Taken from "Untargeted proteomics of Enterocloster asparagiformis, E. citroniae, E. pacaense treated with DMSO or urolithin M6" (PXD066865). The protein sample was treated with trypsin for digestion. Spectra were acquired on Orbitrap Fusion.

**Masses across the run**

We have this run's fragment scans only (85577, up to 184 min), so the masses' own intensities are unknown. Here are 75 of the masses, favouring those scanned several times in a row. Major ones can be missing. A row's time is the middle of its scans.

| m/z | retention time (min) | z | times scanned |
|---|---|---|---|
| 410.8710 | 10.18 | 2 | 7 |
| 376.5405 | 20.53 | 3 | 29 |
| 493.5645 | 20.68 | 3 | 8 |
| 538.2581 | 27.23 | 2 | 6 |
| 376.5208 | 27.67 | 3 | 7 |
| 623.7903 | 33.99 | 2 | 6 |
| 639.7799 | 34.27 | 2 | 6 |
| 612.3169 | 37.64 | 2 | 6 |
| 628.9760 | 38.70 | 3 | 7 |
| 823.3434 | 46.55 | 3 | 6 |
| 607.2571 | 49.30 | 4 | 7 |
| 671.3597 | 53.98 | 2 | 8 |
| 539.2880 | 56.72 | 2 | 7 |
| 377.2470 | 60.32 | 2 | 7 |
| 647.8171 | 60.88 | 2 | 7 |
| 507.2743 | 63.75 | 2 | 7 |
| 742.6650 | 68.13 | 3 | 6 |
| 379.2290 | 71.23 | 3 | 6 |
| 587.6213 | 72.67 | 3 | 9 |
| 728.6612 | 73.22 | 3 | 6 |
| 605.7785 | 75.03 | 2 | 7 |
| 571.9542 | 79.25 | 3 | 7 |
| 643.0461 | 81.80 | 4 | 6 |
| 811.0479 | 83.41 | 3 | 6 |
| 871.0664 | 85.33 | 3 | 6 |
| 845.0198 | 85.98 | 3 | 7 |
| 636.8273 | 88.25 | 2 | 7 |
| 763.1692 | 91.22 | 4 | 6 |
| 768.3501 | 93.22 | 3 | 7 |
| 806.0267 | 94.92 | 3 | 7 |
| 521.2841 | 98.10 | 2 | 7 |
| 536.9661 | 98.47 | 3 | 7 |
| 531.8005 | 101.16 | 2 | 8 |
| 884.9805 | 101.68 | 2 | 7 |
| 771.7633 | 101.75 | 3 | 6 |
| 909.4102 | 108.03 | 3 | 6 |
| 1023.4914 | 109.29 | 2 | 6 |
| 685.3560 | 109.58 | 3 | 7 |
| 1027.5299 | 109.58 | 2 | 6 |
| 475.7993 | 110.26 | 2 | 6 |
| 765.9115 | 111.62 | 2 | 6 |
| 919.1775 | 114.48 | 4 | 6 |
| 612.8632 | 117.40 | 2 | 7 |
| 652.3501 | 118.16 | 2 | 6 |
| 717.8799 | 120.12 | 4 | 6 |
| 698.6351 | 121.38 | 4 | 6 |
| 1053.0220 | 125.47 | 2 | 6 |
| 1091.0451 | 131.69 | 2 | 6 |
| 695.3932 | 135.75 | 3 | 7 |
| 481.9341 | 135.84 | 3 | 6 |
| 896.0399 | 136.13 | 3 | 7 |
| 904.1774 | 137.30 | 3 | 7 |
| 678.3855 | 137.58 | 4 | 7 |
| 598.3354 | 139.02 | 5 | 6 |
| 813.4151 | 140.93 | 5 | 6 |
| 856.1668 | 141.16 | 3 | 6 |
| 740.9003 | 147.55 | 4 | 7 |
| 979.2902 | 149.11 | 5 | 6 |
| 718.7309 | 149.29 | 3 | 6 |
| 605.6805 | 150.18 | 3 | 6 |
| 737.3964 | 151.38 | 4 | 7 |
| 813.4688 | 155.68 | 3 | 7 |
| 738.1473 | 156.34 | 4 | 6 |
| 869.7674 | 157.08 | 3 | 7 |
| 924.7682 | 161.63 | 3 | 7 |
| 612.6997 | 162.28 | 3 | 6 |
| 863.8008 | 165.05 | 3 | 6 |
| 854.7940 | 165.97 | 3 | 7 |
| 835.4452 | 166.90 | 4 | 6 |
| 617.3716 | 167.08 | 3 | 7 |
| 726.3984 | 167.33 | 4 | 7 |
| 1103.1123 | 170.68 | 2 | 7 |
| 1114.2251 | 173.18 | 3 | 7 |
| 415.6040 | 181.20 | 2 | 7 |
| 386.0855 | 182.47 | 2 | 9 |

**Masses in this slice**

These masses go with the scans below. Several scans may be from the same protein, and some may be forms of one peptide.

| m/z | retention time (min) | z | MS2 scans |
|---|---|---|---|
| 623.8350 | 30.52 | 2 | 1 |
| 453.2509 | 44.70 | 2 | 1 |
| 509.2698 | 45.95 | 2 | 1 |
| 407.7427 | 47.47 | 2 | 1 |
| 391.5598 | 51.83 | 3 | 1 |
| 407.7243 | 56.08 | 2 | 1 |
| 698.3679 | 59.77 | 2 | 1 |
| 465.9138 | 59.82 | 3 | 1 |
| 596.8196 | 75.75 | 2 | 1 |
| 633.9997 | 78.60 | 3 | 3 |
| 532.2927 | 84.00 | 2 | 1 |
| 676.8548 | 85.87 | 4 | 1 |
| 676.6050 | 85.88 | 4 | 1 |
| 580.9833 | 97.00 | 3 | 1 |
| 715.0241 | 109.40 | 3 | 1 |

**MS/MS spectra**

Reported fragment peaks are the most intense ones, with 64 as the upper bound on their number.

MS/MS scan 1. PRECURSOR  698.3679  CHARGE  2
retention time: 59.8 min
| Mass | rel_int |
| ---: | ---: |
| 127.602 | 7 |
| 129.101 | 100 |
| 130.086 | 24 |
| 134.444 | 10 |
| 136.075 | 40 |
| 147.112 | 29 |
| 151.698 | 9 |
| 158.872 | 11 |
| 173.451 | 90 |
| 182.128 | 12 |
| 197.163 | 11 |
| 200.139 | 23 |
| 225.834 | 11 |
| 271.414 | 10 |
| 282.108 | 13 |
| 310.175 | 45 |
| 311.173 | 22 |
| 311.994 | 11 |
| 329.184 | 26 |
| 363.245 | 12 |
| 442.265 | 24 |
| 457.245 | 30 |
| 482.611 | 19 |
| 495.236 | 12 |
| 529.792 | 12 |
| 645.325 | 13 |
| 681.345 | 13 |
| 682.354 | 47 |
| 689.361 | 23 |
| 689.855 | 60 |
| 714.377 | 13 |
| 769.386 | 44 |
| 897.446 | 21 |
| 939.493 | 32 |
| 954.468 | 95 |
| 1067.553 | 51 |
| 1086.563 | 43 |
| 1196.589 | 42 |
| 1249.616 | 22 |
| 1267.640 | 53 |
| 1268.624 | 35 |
Assignments:
- 147.11: y1 +K
- 310.18: y2 +Y
- 457.25: y3 +F
- 682.35: y5 +PQ
- 769.39: y6 +S
- 897.45: y7 +Q
- 954.47: y8 +G
- 1067.55: y9 +L
- 1196.59: y10 +E
- 1267.64: y11 +A
- 200.14: b2 +KA
- 329.18: b3 +E
- 442.27: b4 +L
- 714.38: b7 +GQS
- 939.49: b9 +PQ
- 1086.56: b10 +F
- 1249.62: b11 +Y
- 129.10: y1-18
- 130.09: y1-17
- 182.13: b2-18
- 311.17: b3-18
- 689.36: precursor-18^2
- 689.86: precursor-17^2
- 136.08: immonium Y
Best hit: KAELGQSPQFYK (confidence 0.99)
From: Aspartate--tRNA(Asp/Asn) ligase (aspS, A0ABV1D6G6, Enterocloster hominis)

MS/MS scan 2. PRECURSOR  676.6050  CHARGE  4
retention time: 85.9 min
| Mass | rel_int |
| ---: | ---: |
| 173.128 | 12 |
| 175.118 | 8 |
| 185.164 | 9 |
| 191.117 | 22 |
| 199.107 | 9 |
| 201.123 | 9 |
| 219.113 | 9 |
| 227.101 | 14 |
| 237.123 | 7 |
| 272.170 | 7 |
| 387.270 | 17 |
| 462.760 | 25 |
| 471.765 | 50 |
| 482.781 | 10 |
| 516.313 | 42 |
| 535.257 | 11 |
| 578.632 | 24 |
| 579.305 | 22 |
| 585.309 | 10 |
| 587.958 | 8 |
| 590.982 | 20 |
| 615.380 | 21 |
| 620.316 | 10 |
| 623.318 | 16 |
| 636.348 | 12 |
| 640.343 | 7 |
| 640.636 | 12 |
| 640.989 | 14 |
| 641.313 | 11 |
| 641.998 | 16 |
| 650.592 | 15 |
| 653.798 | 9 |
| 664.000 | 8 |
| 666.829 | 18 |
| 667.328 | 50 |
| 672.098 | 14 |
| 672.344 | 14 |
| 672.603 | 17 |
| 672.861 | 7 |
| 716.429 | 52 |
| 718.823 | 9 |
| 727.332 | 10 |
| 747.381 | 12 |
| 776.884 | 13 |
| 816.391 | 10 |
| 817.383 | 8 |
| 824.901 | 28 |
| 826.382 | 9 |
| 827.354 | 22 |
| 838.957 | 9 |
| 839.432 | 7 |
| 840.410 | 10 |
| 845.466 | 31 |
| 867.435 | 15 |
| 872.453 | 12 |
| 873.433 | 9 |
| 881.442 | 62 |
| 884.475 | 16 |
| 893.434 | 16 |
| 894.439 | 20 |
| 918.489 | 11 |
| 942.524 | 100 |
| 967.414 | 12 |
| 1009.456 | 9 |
Assignments:
- 175.12: y1 +R
- 387.27: y3 +VI
- 516.31: y4 +E
- 615.38: y5 +V
- 716.43: y6 +T
- 845.47: y7 +E
- 942.52: y8 +P
- 471.77: y8^2
- 535.26: b4
- 827.35: b6 +YE
- 824.90: b13^2
- 881.44: b14^2 +I
- 587.96: b14^3
- 620.32: b15^3 +P
- 462.76: y8-18^2
- 1009.46: b8-18
- 816.39: b13-17^2
- 672.10: precursor-18^4
- 672.34: precursor-17^4
- 173.13: internal-VT-28
- 199.11: internal-PE-28
- 201.12: internal-VT
- 227.10: internal-PE
Best hit: KYQDYEVTVHKEQIPETVEVIR (confidence 0.99)
From: CRISPR-associated protein Csd2 (ABID13_003374, A0ABV2G0B4, Enterocloster citroniae)

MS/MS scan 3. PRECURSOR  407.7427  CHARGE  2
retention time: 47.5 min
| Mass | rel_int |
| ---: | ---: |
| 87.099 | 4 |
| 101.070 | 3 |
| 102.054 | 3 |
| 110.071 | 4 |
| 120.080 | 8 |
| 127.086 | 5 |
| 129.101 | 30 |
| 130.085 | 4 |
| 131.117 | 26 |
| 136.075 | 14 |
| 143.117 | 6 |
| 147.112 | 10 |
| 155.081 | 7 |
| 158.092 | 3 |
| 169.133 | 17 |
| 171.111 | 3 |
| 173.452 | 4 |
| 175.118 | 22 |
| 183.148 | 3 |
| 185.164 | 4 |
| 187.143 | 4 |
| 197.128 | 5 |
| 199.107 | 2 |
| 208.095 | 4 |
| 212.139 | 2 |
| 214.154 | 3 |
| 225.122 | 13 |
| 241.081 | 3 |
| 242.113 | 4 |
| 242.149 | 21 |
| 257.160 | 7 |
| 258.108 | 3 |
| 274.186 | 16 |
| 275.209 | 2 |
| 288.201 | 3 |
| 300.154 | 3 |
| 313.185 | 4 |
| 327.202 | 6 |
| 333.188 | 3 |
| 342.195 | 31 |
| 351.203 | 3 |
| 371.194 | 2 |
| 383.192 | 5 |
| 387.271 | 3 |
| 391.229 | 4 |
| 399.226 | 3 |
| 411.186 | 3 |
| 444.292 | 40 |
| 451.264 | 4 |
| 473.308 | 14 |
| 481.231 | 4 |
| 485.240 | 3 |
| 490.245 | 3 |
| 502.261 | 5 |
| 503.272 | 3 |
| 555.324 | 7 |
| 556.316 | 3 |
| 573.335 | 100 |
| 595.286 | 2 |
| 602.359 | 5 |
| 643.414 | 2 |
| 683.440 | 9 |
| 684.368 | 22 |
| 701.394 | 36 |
Assignments:
- 175.12: y1 +R
- 274.19: y2 +V
- 387.27: y3 +I
- 444.29: y4 +G
- 573.34: y5 +E
- 701.39: y6 +Q
- 351.20: y6^2
- 242.15: b2 +IQ
- 371.19: b3 +E
- 158.09: y1-17
- 257.16: y2-17
- 555.32: y5-18
- 556.32: y5-17
- 684.37: y6-17
- 342.20: y6-18^2
- 225.12: b2-17
- 411.19: b4-17
- 214.15: a2
- 399.23: precursor-17^2
- 143.12: internal-GI-28
- 171.11: internal-GI
- 258.11: internal-QE
- 300.15: internal-EGI
- 101.07: immonium Q
- 102.05: immonium E
Best hit: IQEGIVR (confidence 0.99)
From: Aspartate--tRNA(Asp/Asn) ligase (aspS, A0ABV1D6G6, Enterocloster hominis)

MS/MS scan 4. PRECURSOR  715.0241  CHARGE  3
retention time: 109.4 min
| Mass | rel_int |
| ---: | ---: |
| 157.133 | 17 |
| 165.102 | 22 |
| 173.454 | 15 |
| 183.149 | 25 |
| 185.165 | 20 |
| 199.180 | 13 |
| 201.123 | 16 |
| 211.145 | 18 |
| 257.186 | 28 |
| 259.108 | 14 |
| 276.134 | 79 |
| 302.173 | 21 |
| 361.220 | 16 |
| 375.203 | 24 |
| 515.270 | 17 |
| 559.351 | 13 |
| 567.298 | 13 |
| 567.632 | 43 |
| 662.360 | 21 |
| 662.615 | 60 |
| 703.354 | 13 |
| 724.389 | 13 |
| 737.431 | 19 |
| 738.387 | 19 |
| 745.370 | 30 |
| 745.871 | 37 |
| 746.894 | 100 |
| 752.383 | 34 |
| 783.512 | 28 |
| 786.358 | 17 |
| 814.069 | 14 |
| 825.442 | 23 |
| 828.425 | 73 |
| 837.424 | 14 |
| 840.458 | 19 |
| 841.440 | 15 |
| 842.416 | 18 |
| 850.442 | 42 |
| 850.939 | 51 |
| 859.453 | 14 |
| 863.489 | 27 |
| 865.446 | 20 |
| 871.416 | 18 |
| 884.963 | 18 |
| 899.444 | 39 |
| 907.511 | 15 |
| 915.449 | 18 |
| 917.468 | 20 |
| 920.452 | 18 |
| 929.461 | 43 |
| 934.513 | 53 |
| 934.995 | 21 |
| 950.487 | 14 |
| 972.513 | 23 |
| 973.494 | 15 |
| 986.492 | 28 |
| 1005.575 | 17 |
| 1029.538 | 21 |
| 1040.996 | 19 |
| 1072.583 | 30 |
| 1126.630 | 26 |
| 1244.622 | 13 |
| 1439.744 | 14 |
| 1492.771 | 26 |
Assignments:
- 724.39: y6
- 825.44: y7 +T
- 972.51: y8 +F
- 1029.54: y9 +G
- 515.27: y9^2
- 1244.62: y11 +SQ
- 752.38: b6
- 899.44: b7 +F
- 986.49: b8 +S
Best hit: GFRDYLFSQGFTEIHTPK (confidence 0.90)
From: Aspartate--tRNA(Asp/Asn) ligase (aspS, A0ABV1D6G6, Enterocloster hominis)

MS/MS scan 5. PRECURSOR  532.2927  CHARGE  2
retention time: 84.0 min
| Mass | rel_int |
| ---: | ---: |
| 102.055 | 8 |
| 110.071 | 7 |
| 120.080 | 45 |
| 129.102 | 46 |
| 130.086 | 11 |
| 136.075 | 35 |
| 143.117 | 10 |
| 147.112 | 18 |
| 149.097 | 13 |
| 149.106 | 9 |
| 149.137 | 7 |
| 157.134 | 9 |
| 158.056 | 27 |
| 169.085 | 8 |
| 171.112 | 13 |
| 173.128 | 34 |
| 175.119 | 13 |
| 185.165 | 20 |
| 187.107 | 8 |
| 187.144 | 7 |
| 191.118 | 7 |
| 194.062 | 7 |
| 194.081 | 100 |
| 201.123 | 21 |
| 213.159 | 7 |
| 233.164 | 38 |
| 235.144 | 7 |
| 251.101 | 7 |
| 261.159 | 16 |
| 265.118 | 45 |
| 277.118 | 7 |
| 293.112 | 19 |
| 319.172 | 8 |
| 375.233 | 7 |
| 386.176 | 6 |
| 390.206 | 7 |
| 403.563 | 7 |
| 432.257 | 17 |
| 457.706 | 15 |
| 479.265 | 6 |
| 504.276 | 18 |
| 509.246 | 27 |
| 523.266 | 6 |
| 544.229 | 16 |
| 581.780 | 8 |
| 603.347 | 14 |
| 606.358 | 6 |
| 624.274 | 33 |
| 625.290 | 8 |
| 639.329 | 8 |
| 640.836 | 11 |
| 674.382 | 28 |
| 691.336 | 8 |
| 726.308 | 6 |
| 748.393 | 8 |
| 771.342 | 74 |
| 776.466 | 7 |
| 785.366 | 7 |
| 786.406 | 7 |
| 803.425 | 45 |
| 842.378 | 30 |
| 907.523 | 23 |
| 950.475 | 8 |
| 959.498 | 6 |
Assignments:
- 175.12: y1 +R
- 375.23: y3 +VT
- 504.28: y4 +E
- 603.35: y5 +V
- 674.38: y6 +A
- 803.43: y7 +E
- 261.16: b2 +LF
- 390.21: b3 +E
- 786.41: y7-17
- 233.16: a2
- 102.06: immonium E
- 120.08: immonium F
Best hit: LFEAVEVTR (confidence 0.90)
From: CRISPR-associated protein Csd2 (ABID13_003374, A0ABV2G0B4, Enterocloster citroniae)

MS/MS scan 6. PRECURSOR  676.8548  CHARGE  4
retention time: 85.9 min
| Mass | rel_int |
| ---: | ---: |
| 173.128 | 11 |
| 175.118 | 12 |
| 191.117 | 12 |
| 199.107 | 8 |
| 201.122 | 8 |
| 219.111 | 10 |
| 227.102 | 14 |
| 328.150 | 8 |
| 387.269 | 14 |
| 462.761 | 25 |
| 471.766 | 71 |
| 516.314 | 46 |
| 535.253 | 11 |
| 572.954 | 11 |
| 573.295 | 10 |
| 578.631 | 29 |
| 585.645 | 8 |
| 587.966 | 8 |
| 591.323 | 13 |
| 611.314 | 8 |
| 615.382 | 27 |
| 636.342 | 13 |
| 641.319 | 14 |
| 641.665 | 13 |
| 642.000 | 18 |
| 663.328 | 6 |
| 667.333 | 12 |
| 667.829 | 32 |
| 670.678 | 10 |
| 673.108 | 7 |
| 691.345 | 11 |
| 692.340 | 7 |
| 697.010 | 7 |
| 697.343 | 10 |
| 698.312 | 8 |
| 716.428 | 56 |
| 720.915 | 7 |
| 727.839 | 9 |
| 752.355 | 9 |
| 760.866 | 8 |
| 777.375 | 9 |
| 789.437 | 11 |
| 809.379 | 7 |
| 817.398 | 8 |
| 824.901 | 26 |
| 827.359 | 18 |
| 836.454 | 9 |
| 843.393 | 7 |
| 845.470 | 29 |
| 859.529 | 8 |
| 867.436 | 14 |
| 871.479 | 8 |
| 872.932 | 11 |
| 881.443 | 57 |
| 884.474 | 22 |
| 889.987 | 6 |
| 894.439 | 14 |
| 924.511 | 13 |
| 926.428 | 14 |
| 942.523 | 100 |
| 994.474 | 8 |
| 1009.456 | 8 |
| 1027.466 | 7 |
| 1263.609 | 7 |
Assignments:
- 175.12: y1 +R
- 387.27: y3 +VI
- 516.31: y4 +E
- 615.38: y5 +V
- 716.43: y6 +T
- 845.47: y7 +E
- 942.52: y8 +P
- 471.77: y8^2
- 720.92: y12^2
- 789.44: y13^2 +H
- 535.25: b4
- 698.31: b5 +Y
- 827.36: b6 +E
- 926.43: b7 +V
- 1027.47: b8 +T
- 1263.61: b10 +VH
- 760.87: b12^2 +KE
- 824.90: b13^2 +Q
- 881.44: b14^2 +I
- 587.97: b14^3
- 663.33: b16^3 +PE
- 697.01: b17^3 +T
- 924.51: y8-18
- 462.76: y8-18^2
- 1009.46: b8-18
- 752.36: b12-17^2
- 872.93: b14-17^2
- 173.13: internal-VT-28
- 199.11: internal-PE-28
- 201.12: internal-VT
- 227.10: internal-PE
- 328.15: internal-PET
- 697.34: b17^3 iso1
Best hit: KYQDYEVTVHKEQIPETVEVIR picked at isotope +1 (confidence 0.99)
From: CRISPR-associated protein Csd2 (ABID13_003374, A0ABV2G0B4, Enterocloster citroniae)

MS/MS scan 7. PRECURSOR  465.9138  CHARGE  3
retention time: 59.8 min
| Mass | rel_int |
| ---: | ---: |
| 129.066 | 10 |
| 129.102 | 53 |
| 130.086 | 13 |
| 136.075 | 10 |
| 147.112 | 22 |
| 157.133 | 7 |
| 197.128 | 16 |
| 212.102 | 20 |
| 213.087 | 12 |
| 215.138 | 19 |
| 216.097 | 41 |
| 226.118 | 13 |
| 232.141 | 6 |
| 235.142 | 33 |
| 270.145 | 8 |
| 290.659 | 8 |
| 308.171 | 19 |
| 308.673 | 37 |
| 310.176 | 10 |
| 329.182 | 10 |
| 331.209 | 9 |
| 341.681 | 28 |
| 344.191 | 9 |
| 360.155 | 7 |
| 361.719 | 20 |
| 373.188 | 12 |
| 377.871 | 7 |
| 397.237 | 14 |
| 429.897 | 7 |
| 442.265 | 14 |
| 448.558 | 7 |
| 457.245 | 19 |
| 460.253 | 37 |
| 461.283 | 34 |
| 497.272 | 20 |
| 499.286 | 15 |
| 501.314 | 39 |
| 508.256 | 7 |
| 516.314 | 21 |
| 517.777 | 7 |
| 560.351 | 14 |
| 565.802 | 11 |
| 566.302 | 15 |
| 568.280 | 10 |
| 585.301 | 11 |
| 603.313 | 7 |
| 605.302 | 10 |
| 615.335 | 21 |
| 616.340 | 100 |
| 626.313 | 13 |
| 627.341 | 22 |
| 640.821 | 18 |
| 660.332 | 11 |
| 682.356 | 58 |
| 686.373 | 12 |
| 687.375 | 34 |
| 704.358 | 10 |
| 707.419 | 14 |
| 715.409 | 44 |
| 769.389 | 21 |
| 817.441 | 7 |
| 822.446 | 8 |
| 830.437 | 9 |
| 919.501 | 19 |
The same neutral mass as scan 1, in a different charge state and at about the same time. Recurring here: that scan's b3, b4, y1, y2, y3, y5 and y6.
Assignments:
- 147.11: y1 +K
- 310.18: y2 +Y
- 457.25: y3 +F
- 585.30: y4 +Q
- 682.36: y5 +P
- 341.68: y5^2
- 769.39: y6 +S
- 329.18: b3 +KAE
- 442.27: b4 +L
- 499.29: b5 +G
- 627.34: b6 +Q
- 129.10: y1-18
- 130.09: y1-17
- 568.28: y4-17
- 373.19: internal-PQF
- 136.08: immonium Y
Best hit: KAELGQSPQFYK (confidence 0.99)
From: Aspartate--tRNA(Asp/Asn) ligase (aspS, A0ABV1D6G6, Enterocloster hominis)

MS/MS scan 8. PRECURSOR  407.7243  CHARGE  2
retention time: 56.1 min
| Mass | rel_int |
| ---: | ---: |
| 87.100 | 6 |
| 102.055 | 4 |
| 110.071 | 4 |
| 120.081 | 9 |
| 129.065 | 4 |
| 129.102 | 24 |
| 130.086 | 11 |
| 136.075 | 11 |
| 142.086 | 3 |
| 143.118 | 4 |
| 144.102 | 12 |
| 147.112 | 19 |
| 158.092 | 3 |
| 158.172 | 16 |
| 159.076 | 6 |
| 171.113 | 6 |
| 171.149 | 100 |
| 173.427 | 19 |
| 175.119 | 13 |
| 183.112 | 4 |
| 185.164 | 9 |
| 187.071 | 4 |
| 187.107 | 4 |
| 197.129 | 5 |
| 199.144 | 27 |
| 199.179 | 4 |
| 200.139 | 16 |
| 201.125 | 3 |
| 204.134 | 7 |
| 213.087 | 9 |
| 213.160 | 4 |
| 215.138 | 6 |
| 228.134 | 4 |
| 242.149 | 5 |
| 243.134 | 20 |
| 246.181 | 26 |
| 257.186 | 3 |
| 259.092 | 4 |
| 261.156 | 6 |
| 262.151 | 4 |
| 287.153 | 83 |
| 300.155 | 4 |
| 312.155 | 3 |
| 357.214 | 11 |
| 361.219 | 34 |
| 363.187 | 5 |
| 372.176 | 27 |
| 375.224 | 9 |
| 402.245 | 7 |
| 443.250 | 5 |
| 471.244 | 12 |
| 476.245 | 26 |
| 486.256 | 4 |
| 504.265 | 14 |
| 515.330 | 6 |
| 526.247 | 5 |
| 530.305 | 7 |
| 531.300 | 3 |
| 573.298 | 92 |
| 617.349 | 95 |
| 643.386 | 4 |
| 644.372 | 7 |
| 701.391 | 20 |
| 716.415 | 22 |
Assignments:
- 175.12: y1 +R
- 262.15: y2 +S
- 361.22: y3 +V
- 476.25: y4 +D
- 573.30: y5 +P
- 287.15: y5^2
- 129.07: b2 +AG
- 242.15: b3 +L
- 158.09: y1-17
- 312.16: internal-PDV
Best hit: AGLPDVSR (confidence 0.99)
From: Aspartate--tRNA(Asp/Asn) ligase (aspS, A0ABV1D6G6, Enterocloster hominis)

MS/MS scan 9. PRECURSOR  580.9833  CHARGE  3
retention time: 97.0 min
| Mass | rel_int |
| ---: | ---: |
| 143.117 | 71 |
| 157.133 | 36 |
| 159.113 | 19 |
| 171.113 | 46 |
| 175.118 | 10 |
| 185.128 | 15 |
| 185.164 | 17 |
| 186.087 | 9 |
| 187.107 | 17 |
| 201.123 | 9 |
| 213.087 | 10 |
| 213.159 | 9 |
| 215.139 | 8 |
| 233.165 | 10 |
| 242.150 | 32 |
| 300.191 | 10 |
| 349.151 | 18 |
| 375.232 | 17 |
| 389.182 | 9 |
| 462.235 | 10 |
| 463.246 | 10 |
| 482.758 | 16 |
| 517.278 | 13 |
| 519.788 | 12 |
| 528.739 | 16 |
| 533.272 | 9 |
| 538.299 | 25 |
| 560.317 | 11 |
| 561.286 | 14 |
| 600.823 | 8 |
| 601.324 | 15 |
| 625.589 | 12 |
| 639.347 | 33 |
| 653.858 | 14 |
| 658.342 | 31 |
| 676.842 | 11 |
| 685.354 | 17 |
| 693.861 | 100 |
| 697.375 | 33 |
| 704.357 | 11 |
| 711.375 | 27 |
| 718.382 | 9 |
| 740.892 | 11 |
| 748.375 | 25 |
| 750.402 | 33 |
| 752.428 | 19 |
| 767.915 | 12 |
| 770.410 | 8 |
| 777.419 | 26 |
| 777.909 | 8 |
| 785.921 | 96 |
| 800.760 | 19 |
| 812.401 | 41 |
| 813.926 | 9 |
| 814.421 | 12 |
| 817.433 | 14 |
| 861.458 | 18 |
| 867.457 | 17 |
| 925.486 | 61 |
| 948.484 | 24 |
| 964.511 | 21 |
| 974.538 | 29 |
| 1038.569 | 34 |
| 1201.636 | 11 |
Assignments:
- 175.12: y1 +R
- 375.23: y3 +TV
- 560.32: y5 +NA
- 697.38: y6 +H
- 812.40: y7 +D
- 925.49: y8 +I
- 463.25: y8^2
- 1038.57: y9 +I
- 519.79: y9^2
- 1201.64: y10 +Y
- 601.32: y10^2
- 658.34: y11^2 +N
- 693.86: y12^2 +A
- 750.40: y13^2 +I
- 785.92: y14^2 +A
- 171.11: b2 +AV
- 242.15: b3 +A
- 143.12: a2
- 157.13: internal-AI-28
- 185.13: internal-AI
- 186.09: internal-AN
- 201.12: internal-TV
- 349.15: internal-ANY
- 462.24: internal-IANY
Best hit: AVAIANYIIDHNATVR (confidence 0.99)
From: DeoR family transcriptional regulator (Stage III sporulation protein D) (spoIIID, A0A3E2VCA9, Enterocloster citroniae)

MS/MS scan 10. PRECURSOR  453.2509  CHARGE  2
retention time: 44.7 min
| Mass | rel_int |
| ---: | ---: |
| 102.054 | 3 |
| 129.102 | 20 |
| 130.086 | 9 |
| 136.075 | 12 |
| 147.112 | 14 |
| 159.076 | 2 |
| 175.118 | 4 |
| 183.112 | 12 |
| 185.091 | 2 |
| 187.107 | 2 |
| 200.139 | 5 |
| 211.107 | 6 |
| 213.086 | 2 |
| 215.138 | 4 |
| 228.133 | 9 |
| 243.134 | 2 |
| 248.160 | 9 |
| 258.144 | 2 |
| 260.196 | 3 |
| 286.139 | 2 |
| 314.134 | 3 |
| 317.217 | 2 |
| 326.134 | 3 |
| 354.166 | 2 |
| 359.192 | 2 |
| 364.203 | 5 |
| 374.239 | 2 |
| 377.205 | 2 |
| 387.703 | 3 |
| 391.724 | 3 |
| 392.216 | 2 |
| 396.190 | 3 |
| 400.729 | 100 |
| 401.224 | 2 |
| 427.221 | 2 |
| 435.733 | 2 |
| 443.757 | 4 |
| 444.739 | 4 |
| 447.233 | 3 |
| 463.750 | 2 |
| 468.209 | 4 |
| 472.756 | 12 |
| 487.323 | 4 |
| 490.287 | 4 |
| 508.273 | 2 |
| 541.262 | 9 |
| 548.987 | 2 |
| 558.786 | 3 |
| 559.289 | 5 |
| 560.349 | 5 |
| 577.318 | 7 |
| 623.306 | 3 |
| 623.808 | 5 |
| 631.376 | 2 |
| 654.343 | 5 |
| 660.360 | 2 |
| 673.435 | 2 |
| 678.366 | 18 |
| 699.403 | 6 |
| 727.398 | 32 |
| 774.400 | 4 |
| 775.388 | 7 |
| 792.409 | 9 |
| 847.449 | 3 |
Assignments:
- 147.11: y1 +K
- 248.16: y2 +T
- 377.21: y3 +E
- 490.29: y4 +L
- 577.32: y5 +S
- 678.37: y6 +T
- 792.41: y7 +N
- 228.13: b2 +LN
- 129.10: y1-18
- 130.09: y1-17
- 359.19: y3-18
- 660.36: y6-18
- 774.40: y7-18
- 775.39: y7-17
- 387.70: y7-18^2
- 211.11: b2-17
- 200.14: a2
- 444.74: precursor-17^2
- 102.05: immonium E
Best hit: LNTSLETK (confidence 0.99)
From: Aspartate--tRNA(Asp/Asn) ligase (aspS, A0ABV1D6G6, Enterocloster hominis)

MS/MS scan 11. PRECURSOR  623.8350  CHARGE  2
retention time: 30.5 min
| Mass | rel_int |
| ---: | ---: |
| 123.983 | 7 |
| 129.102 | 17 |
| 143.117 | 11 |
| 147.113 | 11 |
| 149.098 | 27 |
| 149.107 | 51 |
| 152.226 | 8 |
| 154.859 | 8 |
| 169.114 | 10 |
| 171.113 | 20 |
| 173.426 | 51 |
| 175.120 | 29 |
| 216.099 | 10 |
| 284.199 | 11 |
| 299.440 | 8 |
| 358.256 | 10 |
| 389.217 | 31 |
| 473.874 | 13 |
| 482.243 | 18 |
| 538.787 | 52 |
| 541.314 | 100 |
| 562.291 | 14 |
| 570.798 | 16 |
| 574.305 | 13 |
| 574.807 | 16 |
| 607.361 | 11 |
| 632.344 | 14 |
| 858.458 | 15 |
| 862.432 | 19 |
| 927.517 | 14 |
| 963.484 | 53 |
Assignments:
- 147.11: y1 +K
- 389.22: y4 +AGN
- 632.34: y6 +KD
- 862.43: y8 +TE
- 963.48: y9 +T
- 482.24: y9^2
- 538.79: y10^2 +I
- 574.31: y11^2 +A
- 171.11: b2 +VA
- 284.20: b3 +I
- 858.46: b8
- 129.10: y1-18
- 143.12: a2
- 574.81: y11^2 iso1
Best hit: VAITTEKDAGNK (confidence 0.99)
From: CRISPR-associated protein Csd2 (ABID13_003374, A0ABV2G0B4, Enterocloster citroniae)

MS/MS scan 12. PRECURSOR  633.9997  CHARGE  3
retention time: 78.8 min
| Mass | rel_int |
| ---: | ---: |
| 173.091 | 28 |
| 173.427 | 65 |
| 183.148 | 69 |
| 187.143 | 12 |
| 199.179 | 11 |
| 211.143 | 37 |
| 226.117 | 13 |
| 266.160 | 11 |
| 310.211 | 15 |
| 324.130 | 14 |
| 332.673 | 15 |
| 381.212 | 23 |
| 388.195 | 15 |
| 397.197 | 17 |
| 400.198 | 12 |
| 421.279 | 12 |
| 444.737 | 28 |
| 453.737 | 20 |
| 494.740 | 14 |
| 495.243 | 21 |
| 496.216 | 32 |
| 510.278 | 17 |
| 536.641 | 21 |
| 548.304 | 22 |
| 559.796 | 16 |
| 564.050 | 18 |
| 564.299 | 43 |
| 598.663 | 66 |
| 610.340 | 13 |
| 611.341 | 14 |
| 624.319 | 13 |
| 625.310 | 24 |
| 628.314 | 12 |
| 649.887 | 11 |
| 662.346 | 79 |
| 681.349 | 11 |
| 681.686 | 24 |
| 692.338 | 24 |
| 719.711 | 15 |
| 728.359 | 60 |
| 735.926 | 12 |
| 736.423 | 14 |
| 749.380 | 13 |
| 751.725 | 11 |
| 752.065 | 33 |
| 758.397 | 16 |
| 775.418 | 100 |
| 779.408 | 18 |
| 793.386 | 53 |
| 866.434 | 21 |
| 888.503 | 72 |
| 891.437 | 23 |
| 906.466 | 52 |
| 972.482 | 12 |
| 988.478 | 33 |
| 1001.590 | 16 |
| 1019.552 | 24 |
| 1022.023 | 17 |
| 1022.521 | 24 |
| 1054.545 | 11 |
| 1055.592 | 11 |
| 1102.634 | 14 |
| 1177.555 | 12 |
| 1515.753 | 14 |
Assignments: -
Best hit: no reliable match

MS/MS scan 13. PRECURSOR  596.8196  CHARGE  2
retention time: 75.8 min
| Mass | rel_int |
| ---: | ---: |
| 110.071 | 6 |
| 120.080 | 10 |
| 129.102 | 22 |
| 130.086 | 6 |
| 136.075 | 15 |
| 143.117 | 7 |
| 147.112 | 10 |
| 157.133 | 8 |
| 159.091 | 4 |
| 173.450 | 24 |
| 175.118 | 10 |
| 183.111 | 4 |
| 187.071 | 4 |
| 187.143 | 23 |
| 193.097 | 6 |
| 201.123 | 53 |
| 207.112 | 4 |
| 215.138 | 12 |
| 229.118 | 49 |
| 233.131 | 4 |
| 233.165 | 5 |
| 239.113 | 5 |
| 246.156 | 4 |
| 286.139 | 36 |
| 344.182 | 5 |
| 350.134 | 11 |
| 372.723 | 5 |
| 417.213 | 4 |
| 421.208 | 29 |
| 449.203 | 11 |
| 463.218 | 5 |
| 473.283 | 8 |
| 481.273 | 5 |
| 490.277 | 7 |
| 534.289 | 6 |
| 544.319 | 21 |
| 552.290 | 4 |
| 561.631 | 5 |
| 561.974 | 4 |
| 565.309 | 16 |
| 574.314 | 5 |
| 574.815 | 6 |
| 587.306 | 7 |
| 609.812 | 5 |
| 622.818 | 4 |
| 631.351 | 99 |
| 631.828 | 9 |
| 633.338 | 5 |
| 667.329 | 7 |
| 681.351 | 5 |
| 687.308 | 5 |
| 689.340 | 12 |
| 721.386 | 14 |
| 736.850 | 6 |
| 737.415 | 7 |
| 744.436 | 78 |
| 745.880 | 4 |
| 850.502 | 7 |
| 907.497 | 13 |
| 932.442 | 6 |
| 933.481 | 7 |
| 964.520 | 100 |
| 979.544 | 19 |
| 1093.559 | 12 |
Assignments:
- 175.12: y1 +R
- 246.16: y2 +A
- 473.28: y4 +NL
- 544.32: y5 +A
- 631.35: y6 +S
- 744.44: y7 +I
- 372.72: y7^2
- 907.50: y8 +Y
- 964.52: y9 +G
- 1093.56: y10 +E
- 229.12: b2 +VE
- 286.14: b3 +G
- 449.20: b4 +Y
- 201.12: a2
- 421.21: a4
- 187.07: internal-EG
- 350.13: internal-EGY
- 463.22: internal-EGYI
- 136.08: immonium Y
Best hit: VEGYISANLAR (confidence 0.70); alternatively VEGYISANIAR (confidence 0.30)
The sequence fits with Ile and with Leu.
From: CRISPR-associated protein Csd2 (ABID13_003374, A0ABV2G0B4, Enterocloster citroniae)
Probably mixed in: TIELYKDALK/2 at m/z 597.34, with y1 147.11, b2 215.14, b3 344.18, y6 737.42, y7 850.50, y8 979.54

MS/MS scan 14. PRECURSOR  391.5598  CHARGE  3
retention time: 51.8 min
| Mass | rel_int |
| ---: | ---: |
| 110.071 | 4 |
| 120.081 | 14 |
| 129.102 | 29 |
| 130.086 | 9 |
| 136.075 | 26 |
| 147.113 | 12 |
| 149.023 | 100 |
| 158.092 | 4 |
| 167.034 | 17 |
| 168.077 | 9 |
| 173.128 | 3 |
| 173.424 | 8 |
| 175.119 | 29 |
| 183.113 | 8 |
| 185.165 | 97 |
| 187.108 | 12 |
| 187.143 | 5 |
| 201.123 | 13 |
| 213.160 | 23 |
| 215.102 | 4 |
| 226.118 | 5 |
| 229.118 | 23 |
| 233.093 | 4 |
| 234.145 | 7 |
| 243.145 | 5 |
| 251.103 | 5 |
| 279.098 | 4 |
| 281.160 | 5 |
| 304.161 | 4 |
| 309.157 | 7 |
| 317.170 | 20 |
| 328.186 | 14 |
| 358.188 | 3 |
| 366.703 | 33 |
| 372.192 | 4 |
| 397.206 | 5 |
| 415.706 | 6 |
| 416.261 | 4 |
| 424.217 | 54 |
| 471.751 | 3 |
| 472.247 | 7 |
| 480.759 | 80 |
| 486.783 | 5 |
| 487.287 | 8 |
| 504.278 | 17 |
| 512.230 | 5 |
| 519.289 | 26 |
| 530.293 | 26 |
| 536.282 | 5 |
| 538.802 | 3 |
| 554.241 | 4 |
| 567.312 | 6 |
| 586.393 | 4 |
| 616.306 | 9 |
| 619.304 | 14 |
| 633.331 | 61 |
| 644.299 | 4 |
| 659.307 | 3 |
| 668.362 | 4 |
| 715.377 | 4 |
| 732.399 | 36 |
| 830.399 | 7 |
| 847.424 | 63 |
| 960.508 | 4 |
Assignments:
- 175.12: y1 +R
- 304.16: y2 +E
- 519.29: y4 +KS
- 633.33: y5 +N
- 317.17: y5^2
- 732.40: y6 +V
- 366.70: y6^2
- 847.42: y7 +D
- 424.22: y7^2
- 960.51: y8 +L
- 480.76: y8^2
- 530.29: y9^2 +V
- 213.16: b2 +IV
- 158.09: y1-17
- 616.31: y5-17
- 715.38: y6-17
- 358.19: y6-17^2
- 830.40: y7-17
- 415.71: y7-17^2
- 471.75: y8-18^2
- 472.25: y8-17^2
- 185.17: a2
- 187.11: internal-DV-28
- 201.12: internal-LD-28
- 215.10: internal-DV
- 229.12: internal-LD
- 243.15: internal-NK
- 328.19: internal-VLD
Best hit: IVLDVNKSER (confidence 0.99)
From: DeoR family transcriptional regulator (Stage III sporulation protein D) (spoIIID, A0A3E2VCA9, Enterocloster citroniae)

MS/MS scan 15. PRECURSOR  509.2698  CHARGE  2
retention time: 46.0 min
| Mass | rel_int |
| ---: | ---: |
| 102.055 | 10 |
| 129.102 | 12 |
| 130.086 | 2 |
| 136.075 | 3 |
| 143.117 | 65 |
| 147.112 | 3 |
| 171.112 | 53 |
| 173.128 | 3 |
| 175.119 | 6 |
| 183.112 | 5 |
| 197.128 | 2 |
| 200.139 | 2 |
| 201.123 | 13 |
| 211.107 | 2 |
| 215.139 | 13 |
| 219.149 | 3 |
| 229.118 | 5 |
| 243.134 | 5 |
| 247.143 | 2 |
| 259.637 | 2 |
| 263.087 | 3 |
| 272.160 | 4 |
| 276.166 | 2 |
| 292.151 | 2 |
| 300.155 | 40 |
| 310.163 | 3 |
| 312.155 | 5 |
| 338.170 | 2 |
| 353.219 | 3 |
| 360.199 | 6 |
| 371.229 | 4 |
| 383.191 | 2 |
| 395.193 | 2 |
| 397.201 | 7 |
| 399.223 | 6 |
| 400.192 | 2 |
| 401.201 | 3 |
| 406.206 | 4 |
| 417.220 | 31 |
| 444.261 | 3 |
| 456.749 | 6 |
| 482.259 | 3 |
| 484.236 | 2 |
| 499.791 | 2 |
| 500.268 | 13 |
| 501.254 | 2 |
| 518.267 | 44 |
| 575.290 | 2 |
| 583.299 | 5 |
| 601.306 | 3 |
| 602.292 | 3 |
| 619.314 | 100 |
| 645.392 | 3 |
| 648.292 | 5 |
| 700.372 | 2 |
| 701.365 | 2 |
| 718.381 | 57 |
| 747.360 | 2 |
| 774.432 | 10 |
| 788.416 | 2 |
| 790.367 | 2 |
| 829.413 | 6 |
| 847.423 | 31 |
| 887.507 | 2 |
Assignments:
- 175.12: y1 +R
- 360.20: y3 +GQ
- 417.22: y4 +G
- 518.27: y5 +T
- 259.64: y5^2
- 619.31: y6 +T
- 310.16: y6^2
- 718.38: y7 +V
- 847.42: y8 +E
- 171.11: b2 +GL
- 300.16: b3 +E
- 399.22: b4 +V
- 500.27: b5 +T
- 400.19: y4-17
- 601.31: y6-18
- 602.29: y6-17
- 700.37: y7-18
- 829.41: y8-18
- 482.26: b5-18
- 143.12: a2
- 272.16: a3
- 371.23: a4
- 173.13: internal-VT-28
- 183.11: internal-VT-18
- 201.12: internal-VT
- 211.11: internal-EV-18
- 215.14: internal-LE-28
- 229.12: internal-EV
- 243.13: internal-LE
- 102.06: immonium E
Best hit: GLEVTTGGQR (confidence 0.99)
From: Aspartate--tRNA(Asp/Asn) ligase (aspS, A0ABV1D6G6, Enterocloster hominis)

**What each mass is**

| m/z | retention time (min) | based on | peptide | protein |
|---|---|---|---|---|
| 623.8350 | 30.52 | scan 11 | VAITTEKDAGNK | CRISPR-associated protein Csd2 (A0ABV2G0B4) |
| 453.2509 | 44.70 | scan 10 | LNTSLETK | aspS |
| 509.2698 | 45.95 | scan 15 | GLEVTTGGQR | aspS |
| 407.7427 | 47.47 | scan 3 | IQEGIVR | aspS |
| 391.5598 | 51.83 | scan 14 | IVLDVNKSER | spoIIID |
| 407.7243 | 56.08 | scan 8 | AGLPDVSR | aspS |
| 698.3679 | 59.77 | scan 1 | KAELGQSPQFYK | aspS |
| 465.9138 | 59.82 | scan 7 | KAELGQSPQFYK | aspS |
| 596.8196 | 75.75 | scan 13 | VEGYISANLAR (I or L uncertain) | CRISPR-associated protein Csd2 (A0ABV2G0B4) |
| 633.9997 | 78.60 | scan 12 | unassigned | - |
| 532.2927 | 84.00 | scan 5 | LFEAVEVTR | CRISPR-associated protein Csd2 (A0ABV2G0B4) |
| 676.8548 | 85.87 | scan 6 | KYQDYEVTVHKEQIPETVEVIR picked at isotope +1 | CRISPR-associated protein Csd2 (A0ABV2G0B4) |
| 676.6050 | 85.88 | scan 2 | KYQDYEVTVHKEQIPETVEVIR | CRISPR-associated protein Csd2 (A0ABV2G0B4) |
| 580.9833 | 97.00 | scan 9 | AVAIANYIIDHNATVR | spoIIID |
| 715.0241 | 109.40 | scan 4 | GFRDYLFSQGFTEIHTPK | aspS |

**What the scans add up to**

- Scans 1, 3, 4, 7, 8, 10 and 15: 6 peptides of Aspartate--tRNA(Asp/Asn) ligase (aspS, A0ABV1D6G6, Enterocloster hominis). These scans cover residues 119-126, 145-169, 190-201, 276-283 and 364-373 of its 443 residues.
- Scans 2, 5, 6, 11 and 13: 4 peptides of CRISPR-associated protein Csd2 (ABID13_003374, A0ABV2G0B4, Enterocloster citroniae). These scans cover residues 164-175, 192-202, 256-264 and 273-294 of its 296 residues.
- Scans 9 and 14: 2 peptides of DeoR family transcriptional regulator (Stage III sporulation protein D) (spoIIID, A0A3E2VCA9, Enterocloster citroniae). These scans cover residues 9-24 and 58-67 of its 92 residues.